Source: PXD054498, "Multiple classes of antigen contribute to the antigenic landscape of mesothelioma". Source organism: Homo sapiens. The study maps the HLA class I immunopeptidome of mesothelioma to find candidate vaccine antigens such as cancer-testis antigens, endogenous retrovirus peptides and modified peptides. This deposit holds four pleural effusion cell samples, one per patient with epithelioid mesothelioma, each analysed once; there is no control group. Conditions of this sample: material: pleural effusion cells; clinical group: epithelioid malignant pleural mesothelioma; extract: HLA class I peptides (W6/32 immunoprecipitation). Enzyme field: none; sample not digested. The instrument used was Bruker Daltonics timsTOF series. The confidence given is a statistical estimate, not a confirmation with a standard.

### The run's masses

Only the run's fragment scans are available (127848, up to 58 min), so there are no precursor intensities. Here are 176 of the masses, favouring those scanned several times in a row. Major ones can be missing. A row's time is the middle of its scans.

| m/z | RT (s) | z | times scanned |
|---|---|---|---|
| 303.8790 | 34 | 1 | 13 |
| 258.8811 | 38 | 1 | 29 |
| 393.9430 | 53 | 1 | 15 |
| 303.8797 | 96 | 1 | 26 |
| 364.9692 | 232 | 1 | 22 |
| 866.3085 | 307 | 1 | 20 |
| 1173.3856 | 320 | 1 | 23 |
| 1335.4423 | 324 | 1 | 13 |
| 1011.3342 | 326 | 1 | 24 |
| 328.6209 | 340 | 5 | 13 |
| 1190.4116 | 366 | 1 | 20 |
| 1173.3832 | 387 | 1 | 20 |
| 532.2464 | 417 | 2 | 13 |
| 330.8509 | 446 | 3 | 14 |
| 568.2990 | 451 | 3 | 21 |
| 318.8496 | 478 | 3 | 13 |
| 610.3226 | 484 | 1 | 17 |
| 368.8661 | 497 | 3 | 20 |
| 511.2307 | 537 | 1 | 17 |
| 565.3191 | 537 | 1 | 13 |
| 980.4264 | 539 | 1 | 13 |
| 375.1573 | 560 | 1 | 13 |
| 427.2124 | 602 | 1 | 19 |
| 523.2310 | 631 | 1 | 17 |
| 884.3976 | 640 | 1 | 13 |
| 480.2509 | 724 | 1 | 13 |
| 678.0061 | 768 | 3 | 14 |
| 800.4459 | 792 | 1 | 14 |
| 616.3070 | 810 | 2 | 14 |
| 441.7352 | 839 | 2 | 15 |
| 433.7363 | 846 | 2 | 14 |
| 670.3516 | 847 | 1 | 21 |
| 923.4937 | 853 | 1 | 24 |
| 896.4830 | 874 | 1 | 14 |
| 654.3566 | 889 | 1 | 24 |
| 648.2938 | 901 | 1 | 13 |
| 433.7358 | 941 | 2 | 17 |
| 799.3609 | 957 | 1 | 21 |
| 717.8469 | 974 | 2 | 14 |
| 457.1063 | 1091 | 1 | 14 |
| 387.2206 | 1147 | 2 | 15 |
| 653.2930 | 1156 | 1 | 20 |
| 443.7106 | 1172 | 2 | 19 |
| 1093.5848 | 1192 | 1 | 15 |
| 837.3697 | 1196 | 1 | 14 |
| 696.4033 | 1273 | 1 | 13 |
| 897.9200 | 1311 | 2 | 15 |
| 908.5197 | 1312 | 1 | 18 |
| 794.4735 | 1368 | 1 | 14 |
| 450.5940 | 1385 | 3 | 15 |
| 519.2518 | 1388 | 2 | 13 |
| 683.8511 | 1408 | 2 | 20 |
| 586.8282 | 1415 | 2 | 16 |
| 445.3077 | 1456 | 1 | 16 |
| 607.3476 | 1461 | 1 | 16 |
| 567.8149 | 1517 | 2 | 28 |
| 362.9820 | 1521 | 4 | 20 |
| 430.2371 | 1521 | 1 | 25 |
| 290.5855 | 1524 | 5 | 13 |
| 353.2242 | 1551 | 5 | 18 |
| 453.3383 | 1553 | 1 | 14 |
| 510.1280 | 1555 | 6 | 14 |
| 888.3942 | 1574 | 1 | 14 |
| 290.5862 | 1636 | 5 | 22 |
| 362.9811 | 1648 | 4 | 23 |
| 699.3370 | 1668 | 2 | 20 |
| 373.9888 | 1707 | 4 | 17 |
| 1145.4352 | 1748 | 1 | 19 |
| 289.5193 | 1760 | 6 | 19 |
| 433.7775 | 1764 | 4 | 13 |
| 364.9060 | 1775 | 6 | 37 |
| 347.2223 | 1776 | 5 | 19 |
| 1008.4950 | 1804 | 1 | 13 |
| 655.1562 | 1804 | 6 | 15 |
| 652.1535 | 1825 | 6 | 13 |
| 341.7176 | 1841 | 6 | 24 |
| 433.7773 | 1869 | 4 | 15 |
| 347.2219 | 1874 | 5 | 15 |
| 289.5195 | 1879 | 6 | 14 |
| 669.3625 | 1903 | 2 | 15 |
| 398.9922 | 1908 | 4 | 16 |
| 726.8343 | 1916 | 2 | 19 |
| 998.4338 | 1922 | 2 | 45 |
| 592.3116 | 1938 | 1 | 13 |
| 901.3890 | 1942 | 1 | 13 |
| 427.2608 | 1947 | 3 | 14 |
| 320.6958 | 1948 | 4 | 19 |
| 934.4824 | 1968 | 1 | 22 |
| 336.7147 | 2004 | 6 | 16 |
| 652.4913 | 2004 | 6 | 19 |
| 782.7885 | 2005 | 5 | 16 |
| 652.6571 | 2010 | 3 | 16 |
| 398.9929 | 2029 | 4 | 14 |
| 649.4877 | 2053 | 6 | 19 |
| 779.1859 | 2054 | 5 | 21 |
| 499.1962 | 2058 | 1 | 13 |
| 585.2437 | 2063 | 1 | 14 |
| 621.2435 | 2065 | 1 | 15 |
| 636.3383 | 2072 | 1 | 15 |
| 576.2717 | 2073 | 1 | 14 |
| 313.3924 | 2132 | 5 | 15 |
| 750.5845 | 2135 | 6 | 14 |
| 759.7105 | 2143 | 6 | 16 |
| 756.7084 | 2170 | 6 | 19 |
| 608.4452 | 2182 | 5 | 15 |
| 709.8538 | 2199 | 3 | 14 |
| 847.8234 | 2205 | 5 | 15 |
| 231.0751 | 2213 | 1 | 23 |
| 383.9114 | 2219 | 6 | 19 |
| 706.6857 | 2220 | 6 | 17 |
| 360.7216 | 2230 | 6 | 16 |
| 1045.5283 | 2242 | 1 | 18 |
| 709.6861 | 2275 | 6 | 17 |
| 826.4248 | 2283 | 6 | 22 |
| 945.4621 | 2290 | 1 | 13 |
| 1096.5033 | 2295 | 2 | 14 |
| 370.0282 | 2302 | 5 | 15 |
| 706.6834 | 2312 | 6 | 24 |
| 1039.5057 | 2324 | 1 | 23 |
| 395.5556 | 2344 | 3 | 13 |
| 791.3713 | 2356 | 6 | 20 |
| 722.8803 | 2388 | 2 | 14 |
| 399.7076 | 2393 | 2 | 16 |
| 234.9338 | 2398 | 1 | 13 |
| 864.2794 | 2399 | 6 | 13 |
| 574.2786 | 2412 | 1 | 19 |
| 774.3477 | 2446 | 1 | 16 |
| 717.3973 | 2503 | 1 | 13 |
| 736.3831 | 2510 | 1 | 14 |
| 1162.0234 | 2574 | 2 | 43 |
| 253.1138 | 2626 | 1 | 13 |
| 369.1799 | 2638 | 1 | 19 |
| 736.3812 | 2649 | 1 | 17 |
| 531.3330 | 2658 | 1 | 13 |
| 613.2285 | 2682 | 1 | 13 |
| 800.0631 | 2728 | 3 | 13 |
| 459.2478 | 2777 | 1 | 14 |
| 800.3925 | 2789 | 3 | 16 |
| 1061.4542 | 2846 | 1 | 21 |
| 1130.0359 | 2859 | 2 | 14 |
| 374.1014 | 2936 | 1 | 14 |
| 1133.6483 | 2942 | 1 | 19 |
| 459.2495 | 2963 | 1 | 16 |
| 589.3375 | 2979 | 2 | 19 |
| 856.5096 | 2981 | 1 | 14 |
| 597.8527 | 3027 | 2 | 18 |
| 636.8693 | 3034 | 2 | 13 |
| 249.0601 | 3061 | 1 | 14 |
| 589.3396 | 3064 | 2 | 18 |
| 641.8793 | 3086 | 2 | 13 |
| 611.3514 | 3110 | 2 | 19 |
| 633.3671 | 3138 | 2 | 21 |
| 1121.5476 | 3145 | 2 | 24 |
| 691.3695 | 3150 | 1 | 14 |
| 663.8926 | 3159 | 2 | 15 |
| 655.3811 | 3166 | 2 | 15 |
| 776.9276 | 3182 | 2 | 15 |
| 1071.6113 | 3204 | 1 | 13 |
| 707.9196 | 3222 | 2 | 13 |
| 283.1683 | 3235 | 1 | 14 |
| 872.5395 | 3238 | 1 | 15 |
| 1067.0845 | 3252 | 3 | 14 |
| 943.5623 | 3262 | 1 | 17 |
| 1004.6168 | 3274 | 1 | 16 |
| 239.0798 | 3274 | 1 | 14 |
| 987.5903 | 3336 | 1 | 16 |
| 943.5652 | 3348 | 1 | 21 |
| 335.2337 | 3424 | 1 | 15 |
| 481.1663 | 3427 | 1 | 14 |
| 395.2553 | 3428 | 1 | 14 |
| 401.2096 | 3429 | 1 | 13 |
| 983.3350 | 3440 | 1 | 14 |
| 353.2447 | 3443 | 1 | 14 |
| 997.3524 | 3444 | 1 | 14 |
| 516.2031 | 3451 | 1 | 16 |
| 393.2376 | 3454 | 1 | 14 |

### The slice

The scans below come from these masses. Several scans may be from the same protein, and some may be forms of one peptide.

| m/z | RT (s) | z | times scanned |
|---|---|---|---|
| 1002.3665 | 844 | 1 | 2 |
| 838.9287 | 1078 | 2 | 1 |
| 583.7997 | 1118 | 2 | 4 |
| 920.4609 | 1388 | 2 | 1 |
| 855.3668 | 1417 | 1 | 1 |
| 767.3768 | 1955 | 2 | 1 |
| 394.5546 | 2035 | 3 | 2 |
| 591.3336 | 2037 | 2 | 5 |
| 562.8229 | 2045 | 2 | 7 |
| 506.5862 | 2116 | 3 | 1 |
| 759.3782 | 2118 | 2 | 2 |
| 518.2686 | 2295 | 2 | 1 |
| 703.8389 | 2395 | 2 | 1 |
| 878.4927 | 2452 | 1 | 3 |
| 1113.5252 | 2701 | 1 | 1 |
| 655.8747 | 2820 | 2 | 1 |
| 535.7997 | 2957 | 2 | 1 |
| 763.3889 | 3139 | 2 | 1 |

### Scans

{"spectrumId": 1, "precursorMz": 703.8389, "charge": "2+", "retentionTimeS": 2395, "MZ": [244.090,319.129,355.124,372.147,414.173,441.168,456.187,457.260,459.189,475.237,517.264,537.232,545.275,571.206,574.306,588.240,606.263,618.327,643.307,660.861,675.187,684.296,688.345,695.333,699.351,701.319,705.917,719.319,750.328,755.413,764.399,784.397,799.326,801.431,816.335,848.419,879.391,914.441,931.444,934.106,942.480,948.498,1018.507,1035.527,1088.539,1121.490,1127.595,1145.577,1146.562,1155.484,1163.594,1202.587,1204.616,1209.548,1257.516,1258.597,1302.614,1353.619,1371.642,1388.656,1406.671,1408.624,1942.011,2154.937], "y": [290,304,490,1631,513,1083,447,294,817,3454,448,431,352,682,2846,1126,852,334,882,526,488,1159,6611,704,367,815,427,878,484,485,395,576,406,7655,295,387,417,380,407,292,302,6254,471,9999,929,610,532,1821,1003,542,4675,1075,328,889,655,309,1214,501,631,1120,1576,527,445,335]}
Candidate sequences:
- NEQSFLNVRNW, probability 99%
Ion assignments: 1035.527 -> y8, 801.431 -> y6, 688.345 -> y5, 948.498 -> y7, 1163.594 -> y9, 475.237 -> y3, 574.306 -> y4, 1145.577 -> y9-H2O, 372.147 -> b3, 1406.671 -> parent, 588.240 -> b5-H2O, 441.168 -> b4-H2O, 1202.587 -> b10, 1146.562 -> y9-NH3, 1088.539 -> b9, 719.319 -> b6, 701.319 -> b6-H2O, 695.333 -> parent-NH3(2+), 784.397 -> y6-NH3, 355.124 -> b3-NH3, 1018.507 -> y8-NH3, 914.441 -> b8-H2O, 816.335 -> b7-NH3, 244.090 -> b2

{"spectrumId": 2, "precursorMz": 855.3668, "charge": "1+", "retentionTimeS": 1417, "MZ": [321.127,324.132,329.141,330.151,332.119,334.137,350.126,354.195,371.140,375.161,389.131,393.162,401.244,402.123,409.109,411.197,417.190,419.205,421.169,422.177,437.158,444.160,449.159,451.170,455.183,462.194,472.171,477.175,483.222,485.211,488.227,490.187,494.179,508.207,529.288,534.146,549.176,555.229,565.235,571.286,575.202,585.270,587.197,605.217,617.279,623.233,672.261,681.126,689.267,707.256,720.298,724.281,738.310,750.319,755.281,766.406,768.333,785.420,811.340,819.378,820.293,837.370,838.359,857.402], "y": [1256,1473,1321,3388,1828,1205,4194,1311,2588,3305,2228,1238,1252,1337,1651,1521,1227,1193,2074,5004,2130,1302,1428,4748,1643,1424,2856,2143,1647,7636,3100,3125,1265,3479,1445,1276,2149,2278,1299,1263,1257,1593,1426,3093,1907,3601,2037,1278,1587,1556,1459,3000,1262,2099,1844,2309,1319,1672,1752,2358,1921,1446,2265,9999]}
Candidate sequences:
- SFDASDTL, probability 95%
Ion assignments: 350.126 -> b3, 623.233 -> b6, 508.207 -> b5, 490.187 -> b5-H2O, 488.227 -> y5-H2O, 605.217 -> b6-H2O, 724.281 -> b7, 838.359 -> parent-NH3, 389.131 -> DASD internal, 750.319 -> y7-H2O, 421.169 -> b4, 837.370 -> parent-H2O, 768.333 -> y7, 417.190 -> y4-H2O, 334.137 -> FDA internal

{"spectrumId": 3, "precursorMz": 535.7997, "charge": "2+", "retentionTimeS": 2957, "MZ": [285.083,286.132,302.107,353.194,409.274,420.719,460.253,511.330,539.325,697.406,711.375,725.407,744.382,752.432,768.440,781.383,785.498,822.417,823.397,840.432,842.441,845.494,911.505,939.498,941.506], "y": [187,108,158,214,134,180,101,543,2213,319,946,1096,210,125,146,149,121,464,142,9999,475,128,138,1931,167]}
Candidate sequences: no confident match

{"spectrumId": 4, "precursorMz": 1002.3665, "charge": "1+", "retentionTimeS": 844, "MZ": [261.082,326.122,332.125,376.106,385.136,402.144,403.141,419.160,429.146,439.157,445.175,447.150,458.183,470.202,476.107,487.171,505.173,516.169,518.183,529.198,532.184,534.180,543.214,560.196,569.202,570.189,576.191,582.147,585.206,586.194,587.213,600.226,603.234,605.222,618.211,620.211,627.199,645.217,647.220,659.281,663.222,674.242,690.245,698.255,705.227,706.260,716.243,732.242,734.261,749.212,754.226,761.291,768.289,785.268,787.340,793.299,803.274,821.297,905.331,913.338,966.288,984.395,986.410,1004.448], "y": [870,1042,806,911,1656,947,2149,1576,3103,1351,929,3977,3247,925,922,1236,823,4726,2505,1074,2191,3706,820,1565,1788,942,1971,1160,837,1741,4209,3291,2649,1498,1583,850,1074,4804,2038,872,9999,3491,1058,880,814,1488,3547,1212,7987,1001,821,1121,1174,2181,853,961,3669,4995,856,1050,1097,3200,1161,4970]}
Candidate sequences:
- SEADMEASY, probability 99%
Ion assignments: 663.222 -> b6, 734.261 -> b7, 645.217 -> b6-H2O, 516.169 -> b5-H2O, 447.150 -> EADM internal, 534.180 -> b5, 803.274 -> b8-H2O, 716.243 -> b7-H2O, 600.226 -> y5, 403.141 -> b4, 419.160 -> MEAS internal, 706.260 -> a7, 332.125 -> MEA internal

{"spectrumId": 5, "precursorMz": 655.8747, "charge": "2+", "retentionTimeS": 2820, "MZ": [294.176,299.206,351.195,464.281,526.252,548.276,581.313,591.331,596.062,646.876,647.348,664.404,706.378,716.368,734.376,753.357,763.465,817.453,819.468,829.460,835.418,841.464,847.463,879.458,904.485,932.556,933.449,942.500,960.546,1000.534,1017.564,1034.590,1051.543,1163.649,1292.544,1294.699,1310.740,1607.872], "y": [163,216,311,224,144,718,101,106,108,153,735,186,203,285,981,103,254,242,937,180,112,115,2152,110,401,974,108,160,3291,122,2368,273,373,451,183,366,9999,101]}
Candidate sequences:
- RYLDVSILGKF, probability 99%
Ion assignments: 1310.740 -> parent, 960.546 -> b8, 1017.564 -> b9, 847.463 -> b7, 734.376 -> b6, 932.556 -> a8, 819.468 -> a7, 647.348 -> b5, 548.276 -> b4, 351.195 -> y3, 716.368 -> b6-H2O, 763.465 -> y7, 464.281 -> y4, 299.206 -> LGK internal, 706.378 -> a6, 664.404 -> y6, 829.460 -> b7-H2O, 294.176 -> y2, 646.876 -> parent-H2O(2+), 1000.534 -> b9-NH3

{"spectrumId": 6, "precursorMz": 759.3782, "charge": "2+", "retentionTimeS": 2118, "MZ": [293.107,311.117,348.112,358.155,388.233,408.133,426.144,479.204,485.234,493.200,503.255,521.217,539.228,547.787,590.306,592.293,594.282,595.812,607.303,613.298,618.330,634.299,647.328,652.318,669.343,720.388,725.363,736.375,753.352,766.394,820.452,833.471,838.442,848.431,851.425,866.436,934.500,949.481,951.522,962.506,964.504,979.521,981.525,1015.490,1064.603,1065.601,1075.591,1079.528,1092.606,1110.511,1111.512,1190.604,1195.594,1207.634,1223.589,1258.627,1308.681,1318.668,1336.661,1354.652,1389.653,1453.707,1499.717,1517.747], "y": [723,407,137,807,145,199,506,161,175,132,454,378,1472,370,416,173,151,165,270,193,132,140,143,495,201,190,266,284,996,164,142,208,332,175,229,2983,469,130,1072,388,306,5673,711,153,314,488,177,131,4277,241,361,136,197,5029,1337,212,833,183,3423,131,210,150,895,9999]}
Candidate sequences:
- KMKDSYLILDEY, probability 99%
Ion assignments: 1517.747 -> parent, 979.521 -> b8, 1207.634 -> b10, 1092.606 -> b9, 1336.661 -> b11, 866.436 -> b7, 539.228 -> y4, 951.522 -> a8, 753.352 -> b6, 1308.681 -> a11, 358.155 -> LDE internal, 293.107 -> y2-H2O, 426.144 -> y3, 652.318 -> y5, 503.255 -> b4, 590.306 -> b5, 311.117 -> y2, 962.506 -> b8-NH3, 521.217 -> y4-H2O, 838.442 -> a7, 1064.603 -> a9, 725.363 -> a6, 1258.627 -> y10, 1389.653 -> y11, 408.133 -> y3-H2O, 1318.668 -> b11-H2O, 1075.591 -> b9-NH3, 848.431 -> b7-H2O, 595.812 -> b10-NH3(2+), 479.204 -> DSYL internal, 1015.490 -> y8, 388.233 -> b3, 634.299 -> y5-H2O, 1190.604 -> b10-NH3

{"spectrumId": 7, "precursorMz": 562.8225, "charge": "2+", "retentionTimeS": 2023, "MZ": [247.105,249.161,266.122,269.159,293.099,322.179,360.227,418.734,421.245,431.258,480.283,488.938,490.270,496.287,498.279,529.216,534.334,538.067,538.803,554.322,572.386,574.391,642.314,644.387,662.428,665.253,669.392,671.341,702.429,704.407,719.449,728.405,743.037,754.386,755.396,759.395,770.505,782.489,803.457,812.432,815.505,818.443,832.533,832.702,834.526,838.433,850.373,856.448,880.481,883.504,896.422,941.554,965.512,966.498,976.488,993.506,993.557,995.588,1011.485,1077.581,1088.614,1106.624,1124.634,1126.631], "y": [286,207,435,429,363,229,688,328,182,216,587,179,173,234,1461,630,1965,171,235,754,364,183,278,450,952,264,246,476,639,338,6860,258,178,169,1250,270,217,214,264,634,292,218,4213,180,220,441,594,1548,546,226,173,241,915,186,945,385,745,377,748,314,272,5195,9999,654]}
Candidate sequences:
- EYLGKLVRF, probability 99%
Ion assignments: 1124.634 -> parent, 719.449 -> y6, 832.533 -> y7, 534.334 -> y4, 662.428 -> y5, 360.227 -> y6(2+), 702.429 -> y6-NH3, 480.283 -> b8(2+), 995.588 -> y8, 815.505 -> y7-NH3, 803.457 -> b7, 941.554 -> b8-H2O, 322.179 -> y2, 421.245 -> y3

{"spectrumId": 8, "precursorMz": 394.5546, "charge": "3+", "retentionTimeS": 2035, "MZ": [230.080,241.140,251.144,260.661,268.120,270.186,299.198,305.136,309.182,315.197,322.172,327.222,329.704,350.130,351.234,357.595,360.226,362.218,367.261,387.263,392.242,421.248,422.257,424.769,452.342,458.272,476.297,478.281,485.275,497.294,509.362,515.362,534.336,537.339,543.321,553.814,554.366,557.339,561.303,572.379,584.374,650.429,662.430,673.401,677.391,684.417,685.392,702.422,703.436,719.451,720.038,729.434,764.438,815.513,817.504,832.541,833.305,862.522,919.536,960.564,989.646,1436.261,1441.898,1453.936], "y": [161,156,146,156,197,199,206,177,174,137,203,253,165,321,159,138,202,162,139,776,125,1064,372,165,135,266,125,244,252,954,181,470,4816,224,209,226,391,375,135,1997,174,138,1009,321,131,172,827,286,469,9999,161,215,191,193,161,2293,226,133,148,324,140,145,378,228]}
Relative to scan 7, the neutral mass is about 57.01 Da heavier. Recurring here: that scan's y3, y4, y5, y6, y6(2+) and y7.
Candidate sequences:
- GEYLGKLVRF, probability 99%
Ion assignments: 719.451 -> y6, 534.336 -> y4, 832.541 -> y7, 421.248 -> y3, 662.430 -> y5, 422.257 -> y3+i, 350.130 -> b3, 702.422 -> y6-NH3, 553.814 -> y9-H2O(2+), 360.226 -> y6(2+), 815.513 -> y7-NH3

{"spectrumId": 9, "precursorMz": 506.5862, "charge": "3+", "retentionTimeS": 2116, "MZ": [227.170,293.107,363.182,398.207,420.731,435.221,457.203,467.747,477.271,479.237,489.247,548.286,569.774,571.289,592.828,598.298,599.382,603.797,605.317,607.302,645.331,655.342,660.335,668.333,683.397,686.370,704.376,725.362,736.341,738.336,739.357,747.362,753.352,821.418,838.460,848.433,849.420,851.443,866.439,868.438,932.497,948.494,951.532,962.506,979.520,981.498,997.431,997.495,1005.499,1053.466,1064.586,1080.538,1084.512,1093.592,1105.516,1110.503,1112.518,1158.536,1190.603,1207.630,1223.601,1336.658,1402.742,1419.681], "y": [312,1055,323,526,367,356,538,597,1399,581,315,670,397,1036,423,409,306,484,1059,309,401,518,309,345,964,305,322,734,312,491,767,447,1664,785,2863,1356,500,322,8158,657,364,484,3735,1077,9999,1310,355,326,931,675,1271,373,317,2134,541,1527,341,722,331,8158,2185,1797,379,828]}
Same neutral mass as scan 6, at another charge and at about the same time. Recurring here: scan 6's b6, b7, b8, b10 and b11.
Candidate sequences:
- KMKDSYLILDEY, probability 90%
Ion assignments: 979.520 -> b8, 866.439 -> b7, 1207.630 -> b10, 951.532 -> a8, 1336.658 -> b11, 753.352 -> b6, 477.271 -> SYLI internal, 848.433 -> b7-H2O, 962.506 -> b8-NH3, 293.107 -> y2-H2O, 725.362 -> a6, 849.420 -> b7-NH3, 1112.518 -> y9-H2O, 1190.603 -> b10-NH3, 997.495 -> y8-H2O, 227.170 -> LI internal, 660.335 -> b11-NH3(2+)

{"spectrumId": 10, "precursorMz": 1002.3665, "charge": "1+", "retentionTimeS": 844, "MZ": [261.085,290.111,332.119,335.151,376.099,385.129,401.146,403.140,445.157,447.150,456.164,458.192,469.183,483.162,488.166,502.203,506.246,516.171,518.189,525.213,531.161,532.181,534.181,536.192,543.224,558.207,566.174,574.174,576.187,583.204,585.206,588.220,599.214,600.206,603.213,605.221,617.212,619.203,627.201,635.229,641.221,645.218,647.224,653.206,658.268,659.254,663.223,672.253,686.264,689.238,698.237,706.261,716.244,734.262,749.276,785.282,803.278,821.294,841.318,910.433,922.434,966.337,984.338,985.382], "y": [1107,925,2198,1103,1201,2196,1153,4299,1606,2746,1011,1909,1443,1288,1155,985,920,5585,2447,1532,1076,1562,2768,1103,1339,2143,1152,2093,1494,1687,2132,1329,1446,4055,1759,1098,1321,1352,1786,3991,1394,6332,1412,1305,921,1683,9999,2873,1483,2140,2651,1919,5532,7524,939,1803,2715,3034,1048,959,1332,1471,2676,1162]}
Same precursor as scan 4 and at about the same time. The peaks in common include scan 4's b4, b5, b6 and b7.
Candidate sequences:
- SEADMEASY, probability 99%
Ion assignments: 663.223 -> b6, 734.262 -> b7, 645.218 -> b6-H2O, 516.171 -> b5-H2O, 716.244 -> b7-H2O, 403.140 -> b4, 635.229 -> a6, 821.294 -> b8, 534.181 -> b5, 447.150 -> EADM internal, 803.278 -> b8-H2O, 984.338 -> parent-H2O, 332.119 -> MEA internal, 385.129 -> b4-H2O, 706.261 -> a7, 469.183 -> y4, 261.085 -> ME internal

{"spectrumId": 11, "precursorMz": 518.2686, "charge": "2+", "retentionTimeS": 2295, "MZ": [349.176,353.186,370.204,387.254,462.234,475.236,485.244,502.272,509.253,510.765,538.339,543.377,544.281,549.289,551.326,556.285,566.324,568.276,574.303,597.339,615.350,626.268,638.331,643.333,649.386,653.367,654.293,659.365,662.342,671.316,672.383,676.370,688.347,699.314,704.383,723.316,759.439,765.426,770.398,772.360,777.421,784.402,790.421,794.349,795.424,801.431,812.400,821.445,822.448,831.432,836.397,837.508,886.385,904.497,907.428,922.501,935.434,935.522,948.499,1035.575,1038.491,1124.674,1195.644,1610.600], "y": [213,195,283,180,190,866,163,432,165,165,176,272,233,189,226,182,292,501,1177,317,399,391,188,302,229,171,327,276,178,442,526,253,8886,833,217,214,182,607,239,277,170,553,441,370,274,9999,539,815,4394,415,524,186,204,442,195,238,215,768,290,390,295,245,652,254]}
Relative to scan 1, the neutral mass is about 371.14 Da lighter. Recurring here: scan 1's y3, y4, y5, y6 and y7. Moved by the same mass: that scan's b10 to 831.432 (b7 here).
Candidate sequences:
- SFLNVRNW, probability 99%
Ion assignments: 801.431 -> y6, 688.347 -> y5, 574.303 -> y4, 475.236 -> y3, 784.402 -> y6-NH3, 671.316 -> y5-NH3, 831.432 -> b7, 948.499 -> y7, 544.281 -> b5-NH3, 462.234 -> b4, 509.253 -> parent-H2O(2+)

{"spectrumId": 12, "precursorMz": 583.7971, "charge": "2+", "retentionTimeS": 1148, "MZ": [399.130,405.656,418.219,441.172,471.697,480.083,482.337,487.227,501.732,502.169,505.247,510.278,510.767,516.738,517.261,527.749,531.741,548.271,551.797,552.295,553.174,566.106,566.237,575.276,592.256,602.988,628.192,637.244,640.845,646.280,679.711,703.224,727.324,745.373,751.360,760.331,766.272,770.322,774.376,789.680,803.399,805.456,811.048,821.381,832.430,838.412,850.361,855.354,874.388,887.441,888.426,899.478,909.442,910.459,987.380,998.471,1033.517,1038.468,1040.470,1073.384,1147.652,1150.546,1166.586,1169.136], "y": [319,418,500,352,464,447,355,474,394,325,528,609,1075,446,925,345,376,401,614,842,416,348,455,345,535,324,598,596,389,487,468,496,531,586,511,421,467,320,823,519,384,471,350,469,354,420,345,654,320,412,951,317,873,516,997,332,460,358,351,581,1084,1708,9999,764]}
Candidate sequences:
- KEAGMEKINF, probability 90%
Ion assignments: 1166.586 -> parent, 517.261 -> b5, 909.442 -> y8, 774.376 -> b7, 910.459 -> y8+i, 646.280 -> b6, 821.381 -> y7-NH3, 838.412 -> y7, 887.441 -> b8, 1038.468 -> y9, 575.276 -> parent-NH3(2+)

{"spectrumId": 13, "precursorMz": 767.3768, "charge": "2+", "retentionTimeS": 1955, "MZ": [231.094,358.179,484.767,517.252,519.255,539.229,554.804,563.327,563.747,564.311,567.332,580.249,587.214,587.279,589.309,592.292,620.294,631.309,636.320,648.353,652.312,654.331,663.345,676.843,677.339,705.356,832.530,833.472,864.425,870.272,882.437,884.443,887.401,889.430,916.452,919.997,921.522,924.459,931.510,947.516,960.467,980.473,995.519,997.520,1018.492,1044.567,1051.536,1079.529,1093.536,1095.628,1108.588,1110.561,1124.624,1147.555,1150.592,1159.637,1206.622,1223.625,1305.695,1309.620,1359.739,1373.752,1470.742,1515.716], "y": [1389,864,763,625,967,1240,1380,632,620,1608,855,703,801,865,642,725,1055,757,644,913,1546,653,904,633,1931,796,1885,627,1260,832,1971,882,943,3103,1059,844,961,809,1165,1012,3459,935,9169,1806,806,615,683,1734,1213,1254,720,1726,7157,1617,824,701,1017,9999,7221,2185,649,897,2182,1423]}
Compared with scan 6, this peptide measures about 16.00 Da heavier. Shared peaks include scan 6's y4 and y5. Shifted by that mass: scan 6's b4 to 519.255, b7 to 882.437, b8 to 995.519, b9 to 1108.588, b10 to 1223.625.
Candidate sequences:
- KM[+15.9949]KDSYLILDEY, probability 99%
Ion assignments: 1223.625 -> b10, 995.519 -> b8, 882.437 -> b7, 652.312 -> y5, 554.804 -> b9(2+), 864.425 -> b7-H2O, 539.229 -> y4, 931.510 -> b8-CH4SO, 1206.622 -> b10-NH3, 519.255 -> b4, 705.356 -> b6-CH4SO, 1108.588 -> b9, 1159.637 -> b10-CH4SO, 676.843 -> b11(2+)

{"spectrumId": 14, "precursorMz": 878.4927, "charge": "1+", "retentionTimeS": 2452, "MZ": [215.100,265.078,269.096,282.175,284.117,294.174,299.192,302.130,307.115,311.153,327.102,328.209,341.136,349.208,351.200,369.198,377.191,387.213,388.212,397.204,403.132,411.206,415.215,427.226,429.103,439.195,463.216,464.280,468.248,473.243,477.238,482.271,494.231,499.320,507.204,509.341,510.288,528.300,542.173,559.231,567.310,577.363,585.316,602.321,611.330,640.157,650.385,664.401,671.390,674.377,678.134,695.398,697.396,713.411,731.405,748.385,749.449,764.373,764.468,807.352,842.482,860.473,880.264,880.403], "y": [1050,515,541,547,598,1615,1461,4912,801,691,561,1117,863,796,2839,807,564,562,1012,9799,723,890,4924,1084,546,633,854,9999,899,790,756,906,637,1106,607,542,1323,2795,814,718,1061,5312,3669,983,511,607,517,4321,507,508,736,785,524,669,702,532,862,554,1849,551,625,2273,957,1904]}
Against scan 5, the neutral mass is about 432.25 Da lighter. Recurring here: that scan's y2, y3, y4 and y6. Moved by the same mass: scan 5's b5 to 215.100 (b2 here), b6 to 302.130 (b3 here), b7 to 415.215 (b4 here), b8 to 528.300 (b5 here), b9 to 585.316 (b6 here).
Candidate sequences:
- DVSILGKF, probability 99%
Ion assignments: 464.280 -> y4, 397.204 -> b4-H2O, 577.363 -> y5, 415.215 -> b4, 302.130 -> b3, 664.401 -> y6, 585.316 -> b6, 351.200 -> y3, 528.300 -> b5, 860.473 -> parent-H2O, 294.174 -> y2, 510.288 -> b5-H2O, 567.310 -> b6-H2O, 215.100 -> b2, 695.398 -> b7-H2O, 713.411 -> b7, 387.213 -> a4

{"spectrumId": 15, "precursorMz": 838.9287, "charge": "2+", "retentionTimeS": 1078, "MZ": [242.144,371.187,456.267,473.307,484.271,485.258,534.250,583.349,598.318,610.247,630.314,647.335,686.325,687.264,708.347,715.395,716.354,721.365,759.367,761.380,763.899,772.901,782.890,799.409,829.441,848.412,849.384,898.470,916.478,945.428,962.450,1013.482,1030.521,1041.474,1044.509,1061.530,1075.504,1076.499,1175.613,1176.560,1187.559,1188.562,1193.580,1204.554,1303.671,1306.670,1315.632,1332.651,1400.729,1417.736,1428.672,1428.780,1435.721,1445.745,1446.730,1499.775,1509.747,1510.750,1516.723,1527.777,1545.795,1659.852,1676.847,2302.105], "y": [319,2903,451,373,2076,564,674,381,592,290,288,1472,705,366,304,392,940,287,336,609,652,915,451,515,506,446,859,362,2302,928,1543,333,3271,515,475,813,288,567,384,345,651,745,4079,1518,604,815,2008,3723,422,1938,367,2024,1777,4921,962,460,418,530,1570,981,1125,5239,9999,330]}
Candidate sequences:
- LQEIYNSNNQKIVN, probability 99%
Ion assignments: 1676.847 -> parent, 1445.745 -> b12, 1193.580 -> y10, 1332.651 -> b11, 1030.521 -> y9, 371.187 -> b3, 916.478 -> y8, 484.271 -> b4, 1315.632 -> b11-NH3, 1417.736 -> a12, 1435.721 -> y12, 962.450 -> b8, 1204.554 -> b10, 647.335 -> b5, 1527.777 -> b13-NH3, 1446.730 -> b12+i, 945.428 -> b8-NH3, 772.901 -> b13(2+), 1306.670 -> y11, 534.250 -> QEIY internal, 763.899 -> b13-H2O(2+), 761.380 -> b6, 1076.499 -> b9, 829.441 -> y7, 456.267 -> y4-NH3, 848.412 -> b7, 715.395 -> y6, 473.307 -> y4, 1428.672 -> b12-NH3, 898.470 -> y8-H2O, 1176.560 -> y10-NH3, 1013.482 -> y9-NH3, 242.144 -> b2, 630.314 -> b5-NH3

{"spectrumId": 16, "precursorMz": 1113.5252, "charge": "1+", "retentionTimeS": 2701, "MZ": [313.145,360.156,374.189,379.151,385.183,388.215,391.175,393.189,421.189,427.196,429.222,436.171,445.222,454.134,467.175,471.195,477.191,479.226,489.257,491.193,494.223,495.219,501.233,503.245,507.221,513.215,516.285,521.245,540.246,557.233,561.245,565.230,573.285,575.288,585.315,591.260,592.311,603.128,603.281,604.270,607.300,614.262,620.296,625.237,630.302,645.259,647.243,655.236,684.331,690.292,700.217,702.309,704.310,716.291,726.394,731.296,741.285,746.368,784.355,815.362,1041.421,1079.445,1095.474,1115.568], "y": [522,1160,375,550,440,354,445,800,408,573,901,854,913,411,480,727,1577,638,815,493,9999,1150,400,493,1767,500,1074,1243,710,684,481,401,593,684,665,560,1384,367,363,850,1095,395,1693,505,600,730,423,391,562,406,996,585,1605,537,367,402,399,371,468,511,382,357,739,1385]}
Candidate sequences:
- MEVFLPQSY, probability 90%
Ion assignments: 494.223 -> y4, 507.221 -> b4, 620.296 -> b5, 477.191 -> y4-NH3, 592.311 -> a5, 360.156 -> b3, 495.219 -> y4+i, 607.300 -> y5, 489.257 -> EVFL internal, 1095.474 -> parent-H2O, 479.226 -> a4, 379.151 -> y3-H2O, 313.145 -> PQS internal

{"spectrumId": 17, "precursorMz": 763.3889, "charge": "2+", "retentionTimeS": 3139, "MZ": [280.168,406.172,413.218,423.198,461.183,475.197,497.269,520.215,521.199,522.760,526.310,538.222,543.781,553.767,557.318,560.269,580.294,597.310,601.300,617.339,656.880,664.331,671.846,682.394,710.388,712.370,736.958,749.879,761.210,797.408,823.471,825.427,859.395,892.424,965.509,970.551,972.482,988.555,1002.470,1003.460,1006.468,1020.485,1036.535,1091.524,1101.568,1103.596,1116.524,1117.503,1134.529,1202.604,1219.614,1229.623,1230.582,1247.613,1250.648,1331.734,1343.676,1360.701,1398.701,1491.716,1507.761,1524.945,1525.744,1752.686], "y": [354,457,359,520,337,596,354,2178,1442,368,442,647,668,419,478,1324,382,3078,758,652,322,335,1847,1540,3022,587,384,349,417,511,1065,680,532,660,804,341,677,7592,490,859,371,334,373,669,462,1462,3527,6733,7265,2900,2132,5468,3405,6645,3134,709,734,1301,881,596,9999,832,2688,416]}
Candidate sequences:
- QFFDPRTQNILF, probability 99%
Ion assignments: 988.555 -> y8, 1134.529 -> b9, 1117.503 -> b9-NH3, 1247.613 -> b10, 1116.524 -> b9-H2O, 1230.582 -> b10-NH3, 1250.648 -> y10, 597.310 -> PRTQN internal, 710.388 -> PRTQNI internal, 520.215 -> b4-H2O, 1219.614 -> a10, 671.846 -> b11-H2O(2+), 1103.596 -> y9, 521.199 -> b4-NH3, 1360.701 -> b11, 1003.460 -> b8-NH3, 1343.676 -> b11-NH3, 543.781 -> y9-NH3(2+), 892.424 -> b7, 538.222 -> b4, 423.198 -> b3, 1002.470 -> b8-H2O, 406.172 -> b3-NH3, 970.551 -> y8-H2O, 1020.485 -> b8

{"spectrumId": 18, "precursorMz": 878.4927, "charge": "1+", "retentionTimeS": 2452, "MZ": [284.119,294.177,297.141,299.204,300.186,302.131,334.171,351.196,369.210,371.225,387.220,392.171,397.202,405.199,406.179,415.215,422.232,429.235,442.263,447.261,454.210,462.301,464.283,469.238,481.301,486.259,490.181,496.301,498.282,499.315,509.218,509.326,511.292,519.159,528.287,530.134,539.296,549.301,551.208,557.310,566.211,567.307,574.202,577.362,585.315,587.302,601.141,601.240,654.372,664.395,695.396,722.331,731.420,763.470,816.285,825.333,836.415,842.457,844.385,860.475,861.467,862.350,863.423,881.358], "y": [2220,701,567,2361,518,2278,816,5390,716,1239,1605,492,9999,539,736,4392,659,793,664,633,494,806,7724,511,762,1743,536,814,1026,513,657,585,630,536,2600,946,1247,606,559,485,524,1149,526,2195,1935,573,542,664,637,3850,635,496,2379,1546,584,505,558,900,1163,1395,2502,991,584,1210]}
The same precursor as scan 14 and at about the same time. Shared peaks include scan 14's b4, b5, b6, y2, y3, y4, y5 and y6.
Candidate sequences:
- DVSILGKF, probability 99%
Ion assignments: 397.202 -> b4-H2O, 464.283 -> y4, 351.196 -> y3, 415.215 -> b4, 664.395 -> y6, 528.287 -> b5, 861.467 -> parent-NH3, 299.204 -> LGK internal, 302.131 -> b3, 577.362 -> y5, 585.315 -> b6, 387.220 -> a4, 763.470 -> y7, 860.475 -> parent-H2O, 371.225 -> SILG internal, 567.307 -> b6-H2O, 294.177 -> y2, 695.396 -> b7-H2O, 447.261 -> y4-NH3, 300.186 -> VSI internal

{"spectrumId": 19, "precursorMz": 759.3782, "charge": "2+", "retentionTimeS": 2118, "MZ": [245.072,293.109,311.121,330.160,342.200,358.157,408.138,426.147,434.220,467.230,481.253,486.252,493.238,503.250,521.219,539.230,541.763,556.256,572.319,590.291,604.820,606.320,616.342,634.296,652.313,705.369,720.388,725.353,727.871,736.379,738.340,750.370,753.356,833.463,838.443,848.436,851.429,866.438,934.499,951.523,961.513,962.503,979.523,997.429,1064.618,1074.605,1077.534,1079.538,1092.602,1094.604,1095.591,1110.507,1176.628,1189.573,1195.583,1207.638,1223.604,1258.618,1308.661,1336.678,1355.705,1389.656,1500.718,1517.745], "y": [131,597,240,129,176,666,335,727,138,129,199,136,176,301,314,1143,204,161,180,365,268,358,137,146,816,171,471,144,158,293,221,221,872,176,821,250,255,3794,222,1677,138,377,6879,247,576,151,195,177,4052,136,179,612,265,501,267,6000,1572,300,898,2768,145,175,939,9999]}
The same precursor as scan 6 and at about the same time. Shared peaks include scan 6's b10, b11, y2, y3, y4, y5, y10 and y11.
Candidate sequences:
- KMKDSYLILDEY, probability 99%
Ion assignments: 1517.745 -> parent, 979.523 -> b8, 1207.638 -> b10, 1092.602 -> b9, 866.438 -> b7, 1336.678 -> b11, 951.523 -> a8, 539.230 -> y4, 1308.661 -> a11, 753.356 -> b6, 838.443 -> a7, 652.313 -> y5, 426.147 -> y3, 358.157 -> LDE internal, 293.109 -> y2-H2O, 1064.618 -> a9, 962.503 -> b8-NH3, 590.291 -> b5, 408.138 -> y3-H2O, 521.219 -> y4-H2O, 1258.618 -> y10, 848.436 -> b7-H2O, 311.121 -> y2, 750.370 -> parent-H2O(2+), 481.253 -> b8-H2O(2+), 342.200 -> ILD internal, 1389.656 -> y11, 1074.605 -> b9-H2O, 634.296 -> y5-H2O, 725.353 -> a6, 961.513 -> b8-H2O, 245.072 -> DE internal

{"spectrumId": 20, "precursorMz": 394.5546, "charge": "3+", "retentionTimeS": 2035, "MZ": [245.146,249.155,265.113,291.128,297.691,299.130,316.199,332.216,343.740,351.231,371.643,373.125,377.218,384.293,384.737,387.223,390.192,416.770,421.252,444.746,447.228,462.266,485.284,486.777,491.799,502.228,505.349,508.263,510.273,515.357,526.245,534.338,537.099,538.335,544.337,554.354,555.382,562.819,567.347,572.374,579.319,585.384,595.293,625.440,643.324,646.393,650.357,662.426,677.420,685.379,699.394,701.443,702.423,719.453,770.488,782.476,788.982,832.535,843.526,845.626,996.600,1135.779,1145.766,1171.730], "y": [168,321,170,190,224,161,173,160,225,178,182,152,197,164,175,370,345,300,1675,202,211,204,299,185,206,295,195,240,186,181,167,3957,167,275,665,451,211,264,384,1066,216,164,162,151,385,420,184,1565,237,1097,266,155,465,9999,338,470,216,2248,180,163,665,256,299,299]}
Same precursor as scan 8 and at about the same time. Shared peaks include scan 8's y3, y4, y5, y6 and y7.
Candidate sequences:
- GEYLGKLVRF, probability 99%
Ion assignments: 719.453 -> y6, 534.338 -> y4, 832.535 -> y7, 421.252 -> y3, 662.426 -> y5, 702.423 -> y6-NH3, 416.770 -> y7(2+), 502.228 -> b5-H2O, 562.819 -> y9(2+), 462.266 -> YLGK internal

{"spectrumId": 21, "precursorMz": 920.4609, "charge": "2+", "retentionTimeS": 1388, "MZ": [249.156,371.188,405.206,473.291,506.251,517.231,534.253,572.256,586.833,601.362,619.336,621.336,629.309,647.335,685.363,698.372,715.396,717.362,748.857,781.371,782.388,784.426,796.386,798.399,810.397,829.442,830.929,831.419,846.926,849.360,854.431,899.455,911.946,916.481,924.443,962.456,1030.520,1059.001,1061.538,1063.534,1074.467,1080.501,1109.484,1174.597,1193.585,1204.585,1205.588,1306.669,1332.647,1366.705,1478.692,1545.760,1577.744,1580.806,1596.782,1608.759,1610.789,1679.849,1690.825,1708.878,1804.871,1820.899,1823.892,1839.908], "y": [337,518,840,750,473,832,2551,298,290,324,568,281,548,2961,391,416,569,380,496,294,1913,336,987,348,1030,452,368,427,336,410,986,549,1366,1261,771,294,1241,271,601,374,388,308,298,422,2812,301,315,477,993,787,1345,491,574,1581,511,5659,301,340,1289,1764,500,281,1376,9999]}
Relative to scan 15, the neutral mass is about 163.06 Da heavier. Shared peaks include scan 15's y6, y7, y8, y9, y10 and y11. Shifted by that mass: that scan's b2 to 405.206 (b3 here), b3 to 534.253 (b4 here), b4 to 647.335 (b5 here), b5 to 810.397 (b6 here), b6 to 924.443 (b7 here).
Candidate sequences:
- YLQEIYNSNNQKIVN, probability 99%
Ion assignments: 1839.908 -> parent, 647.335 -> b5, 1193.585 -> y10, 534.253 -> b4, 782.388 -> y13(2+), 911.946 -> parent-NH3(2+), 1478.692 -> b12-NH3, 1690.825 -> b14-NH3, 916.481 -> y8, 1030.520 -> y9, 810.397 -> b6, 796.386 -> b13-NH3(2+), 854.431 -> b14(2+), 405.206 -> b3, 517.231 -> b4-NH3, 924.443 -> b7, 715.396 -> y6, 619.336 -> a5, 899.455 -> y8-NH3, 371.188 -> LQE internal, 1545.760 -> y13-H2O, 1306.669 -> y11, 506.251 -> a4, 829.442 -> y7, 698.372 -> y6-NH3, 249.156 -> a2, 601.362 -> y5

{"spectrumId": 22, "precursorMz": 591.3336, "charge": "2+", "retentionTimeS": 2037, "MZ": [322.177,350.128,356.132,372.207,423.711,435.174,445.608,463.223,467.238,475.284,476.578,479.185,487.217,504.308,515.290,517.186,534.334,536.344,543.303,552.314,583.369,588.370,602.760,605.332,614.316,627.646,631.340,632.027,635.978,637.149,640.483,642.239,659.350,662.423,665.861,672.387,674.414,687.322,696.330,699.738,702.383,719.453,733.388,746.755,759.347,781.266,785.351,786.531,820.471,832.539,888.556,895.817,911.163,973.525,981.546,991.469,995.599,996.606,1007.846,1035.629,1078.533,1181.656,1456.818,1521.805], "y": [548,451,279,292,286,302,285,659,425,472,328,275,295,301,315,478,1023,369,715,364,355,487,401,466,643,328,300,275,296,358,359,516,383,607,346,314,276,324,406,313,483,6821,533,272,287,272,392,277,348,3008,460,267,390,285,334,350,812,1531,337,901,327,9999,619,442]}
Same neutral mass as scan 8, in a different charge state and at about the same time. Recurring here: that scan's b3, y4, y5, y6 and y7.
Candidate sequences:
- GEYLGKLVRF, probability 99%
Ion assignments: 1181.656 -> parent, 719.453 -> y6, 832.539 -> y7, 534.334 -> y4, 995.599 -> y8, 463.223 -> b4, 662.423 -> y5, 322.177 -> y2, 350.128 -> b3, 372.207 -> b7-H2O(2+)

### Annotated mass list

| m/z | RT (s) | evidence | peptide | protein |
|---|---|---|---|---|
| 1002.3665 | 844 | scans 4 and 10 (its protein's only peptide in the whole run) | SEADMEASY | GTPBP1 (rests on one peptide) |
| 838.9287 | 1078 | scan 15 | LQEIYNSNNQKIVN | FGG |
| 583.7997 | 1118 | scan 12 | KEAGMEKINF | RSAD2 |
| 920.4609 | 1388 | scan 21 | YLQEIYNSNNQKIVN | FGG |
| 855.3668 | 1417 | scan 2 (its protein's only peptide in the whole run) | SFDASDTL | MIIP (rests on one peptide) |
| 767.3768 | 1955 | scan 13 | KM[+15.9949]KDSYLILDEY | RSAD2 |
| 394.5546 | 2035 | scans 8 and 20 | GEYLGKLVRF | RSAD2 |
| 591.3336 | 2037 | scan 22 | GEYLGKLVRF | RSAD2 |
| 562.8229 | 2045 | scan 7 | EYLGKLVRF | RSAD2 |
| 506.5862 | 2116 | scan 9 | KMKDSYLILDEY | RSAD2 |
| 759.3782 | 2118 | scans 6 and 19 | KMKDSYLILDEY | RSAD2 |
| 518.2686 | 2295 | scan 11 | SFLNVRNW | RAB27A (or a close relative) |
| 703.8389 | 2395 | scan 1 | NEQSFLNVRNW | RAB27A |
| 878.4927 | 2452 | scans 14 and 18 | DVSILGKF | METTL3 |
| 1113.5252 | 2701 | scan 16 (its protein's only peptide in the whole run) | MEVFLPQSY | CEP120 (rests on one peptide) |
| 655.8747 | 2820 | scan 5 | RYLDVSILGKF | METTL3 |
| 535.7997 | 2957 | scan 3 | unknown | - |
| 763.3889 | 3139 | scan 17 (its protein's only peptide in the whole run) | QFFDPRTQNILF | SGCB (rests on one peptide) |

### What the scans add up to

- Scans 1 and 11: 2 peptides of Ras-related protein Rab-27A (RAB27A, P51159). These scans cover residues 103-113 of its 221 residues. 1 of the peptides could also come from a close relative.
- Scans 5, 14 and 18: 2 peptides of N(6)-adenosine-methyltransferase catalytic subunit METTL3 (METTL3, Q86U44). These scans cover residues 379-389 of its 580 residues.
- Scans 6, 7, 8, 9, 12, 13, 19, 20 and 22: 4 peptides of S-adenosylmethionine-dependent nucleotide dehydratase RSAD2 (RSAD2, Q8WXG1). These scans cover residues 113-122, 133-142 and 296-307 of its 361 residues.
- Scans 15 and 21: 2 peptides of Fibrinogen gamma chain (FGG, P02679). These scans cover residues 135-149 of its 453 residues.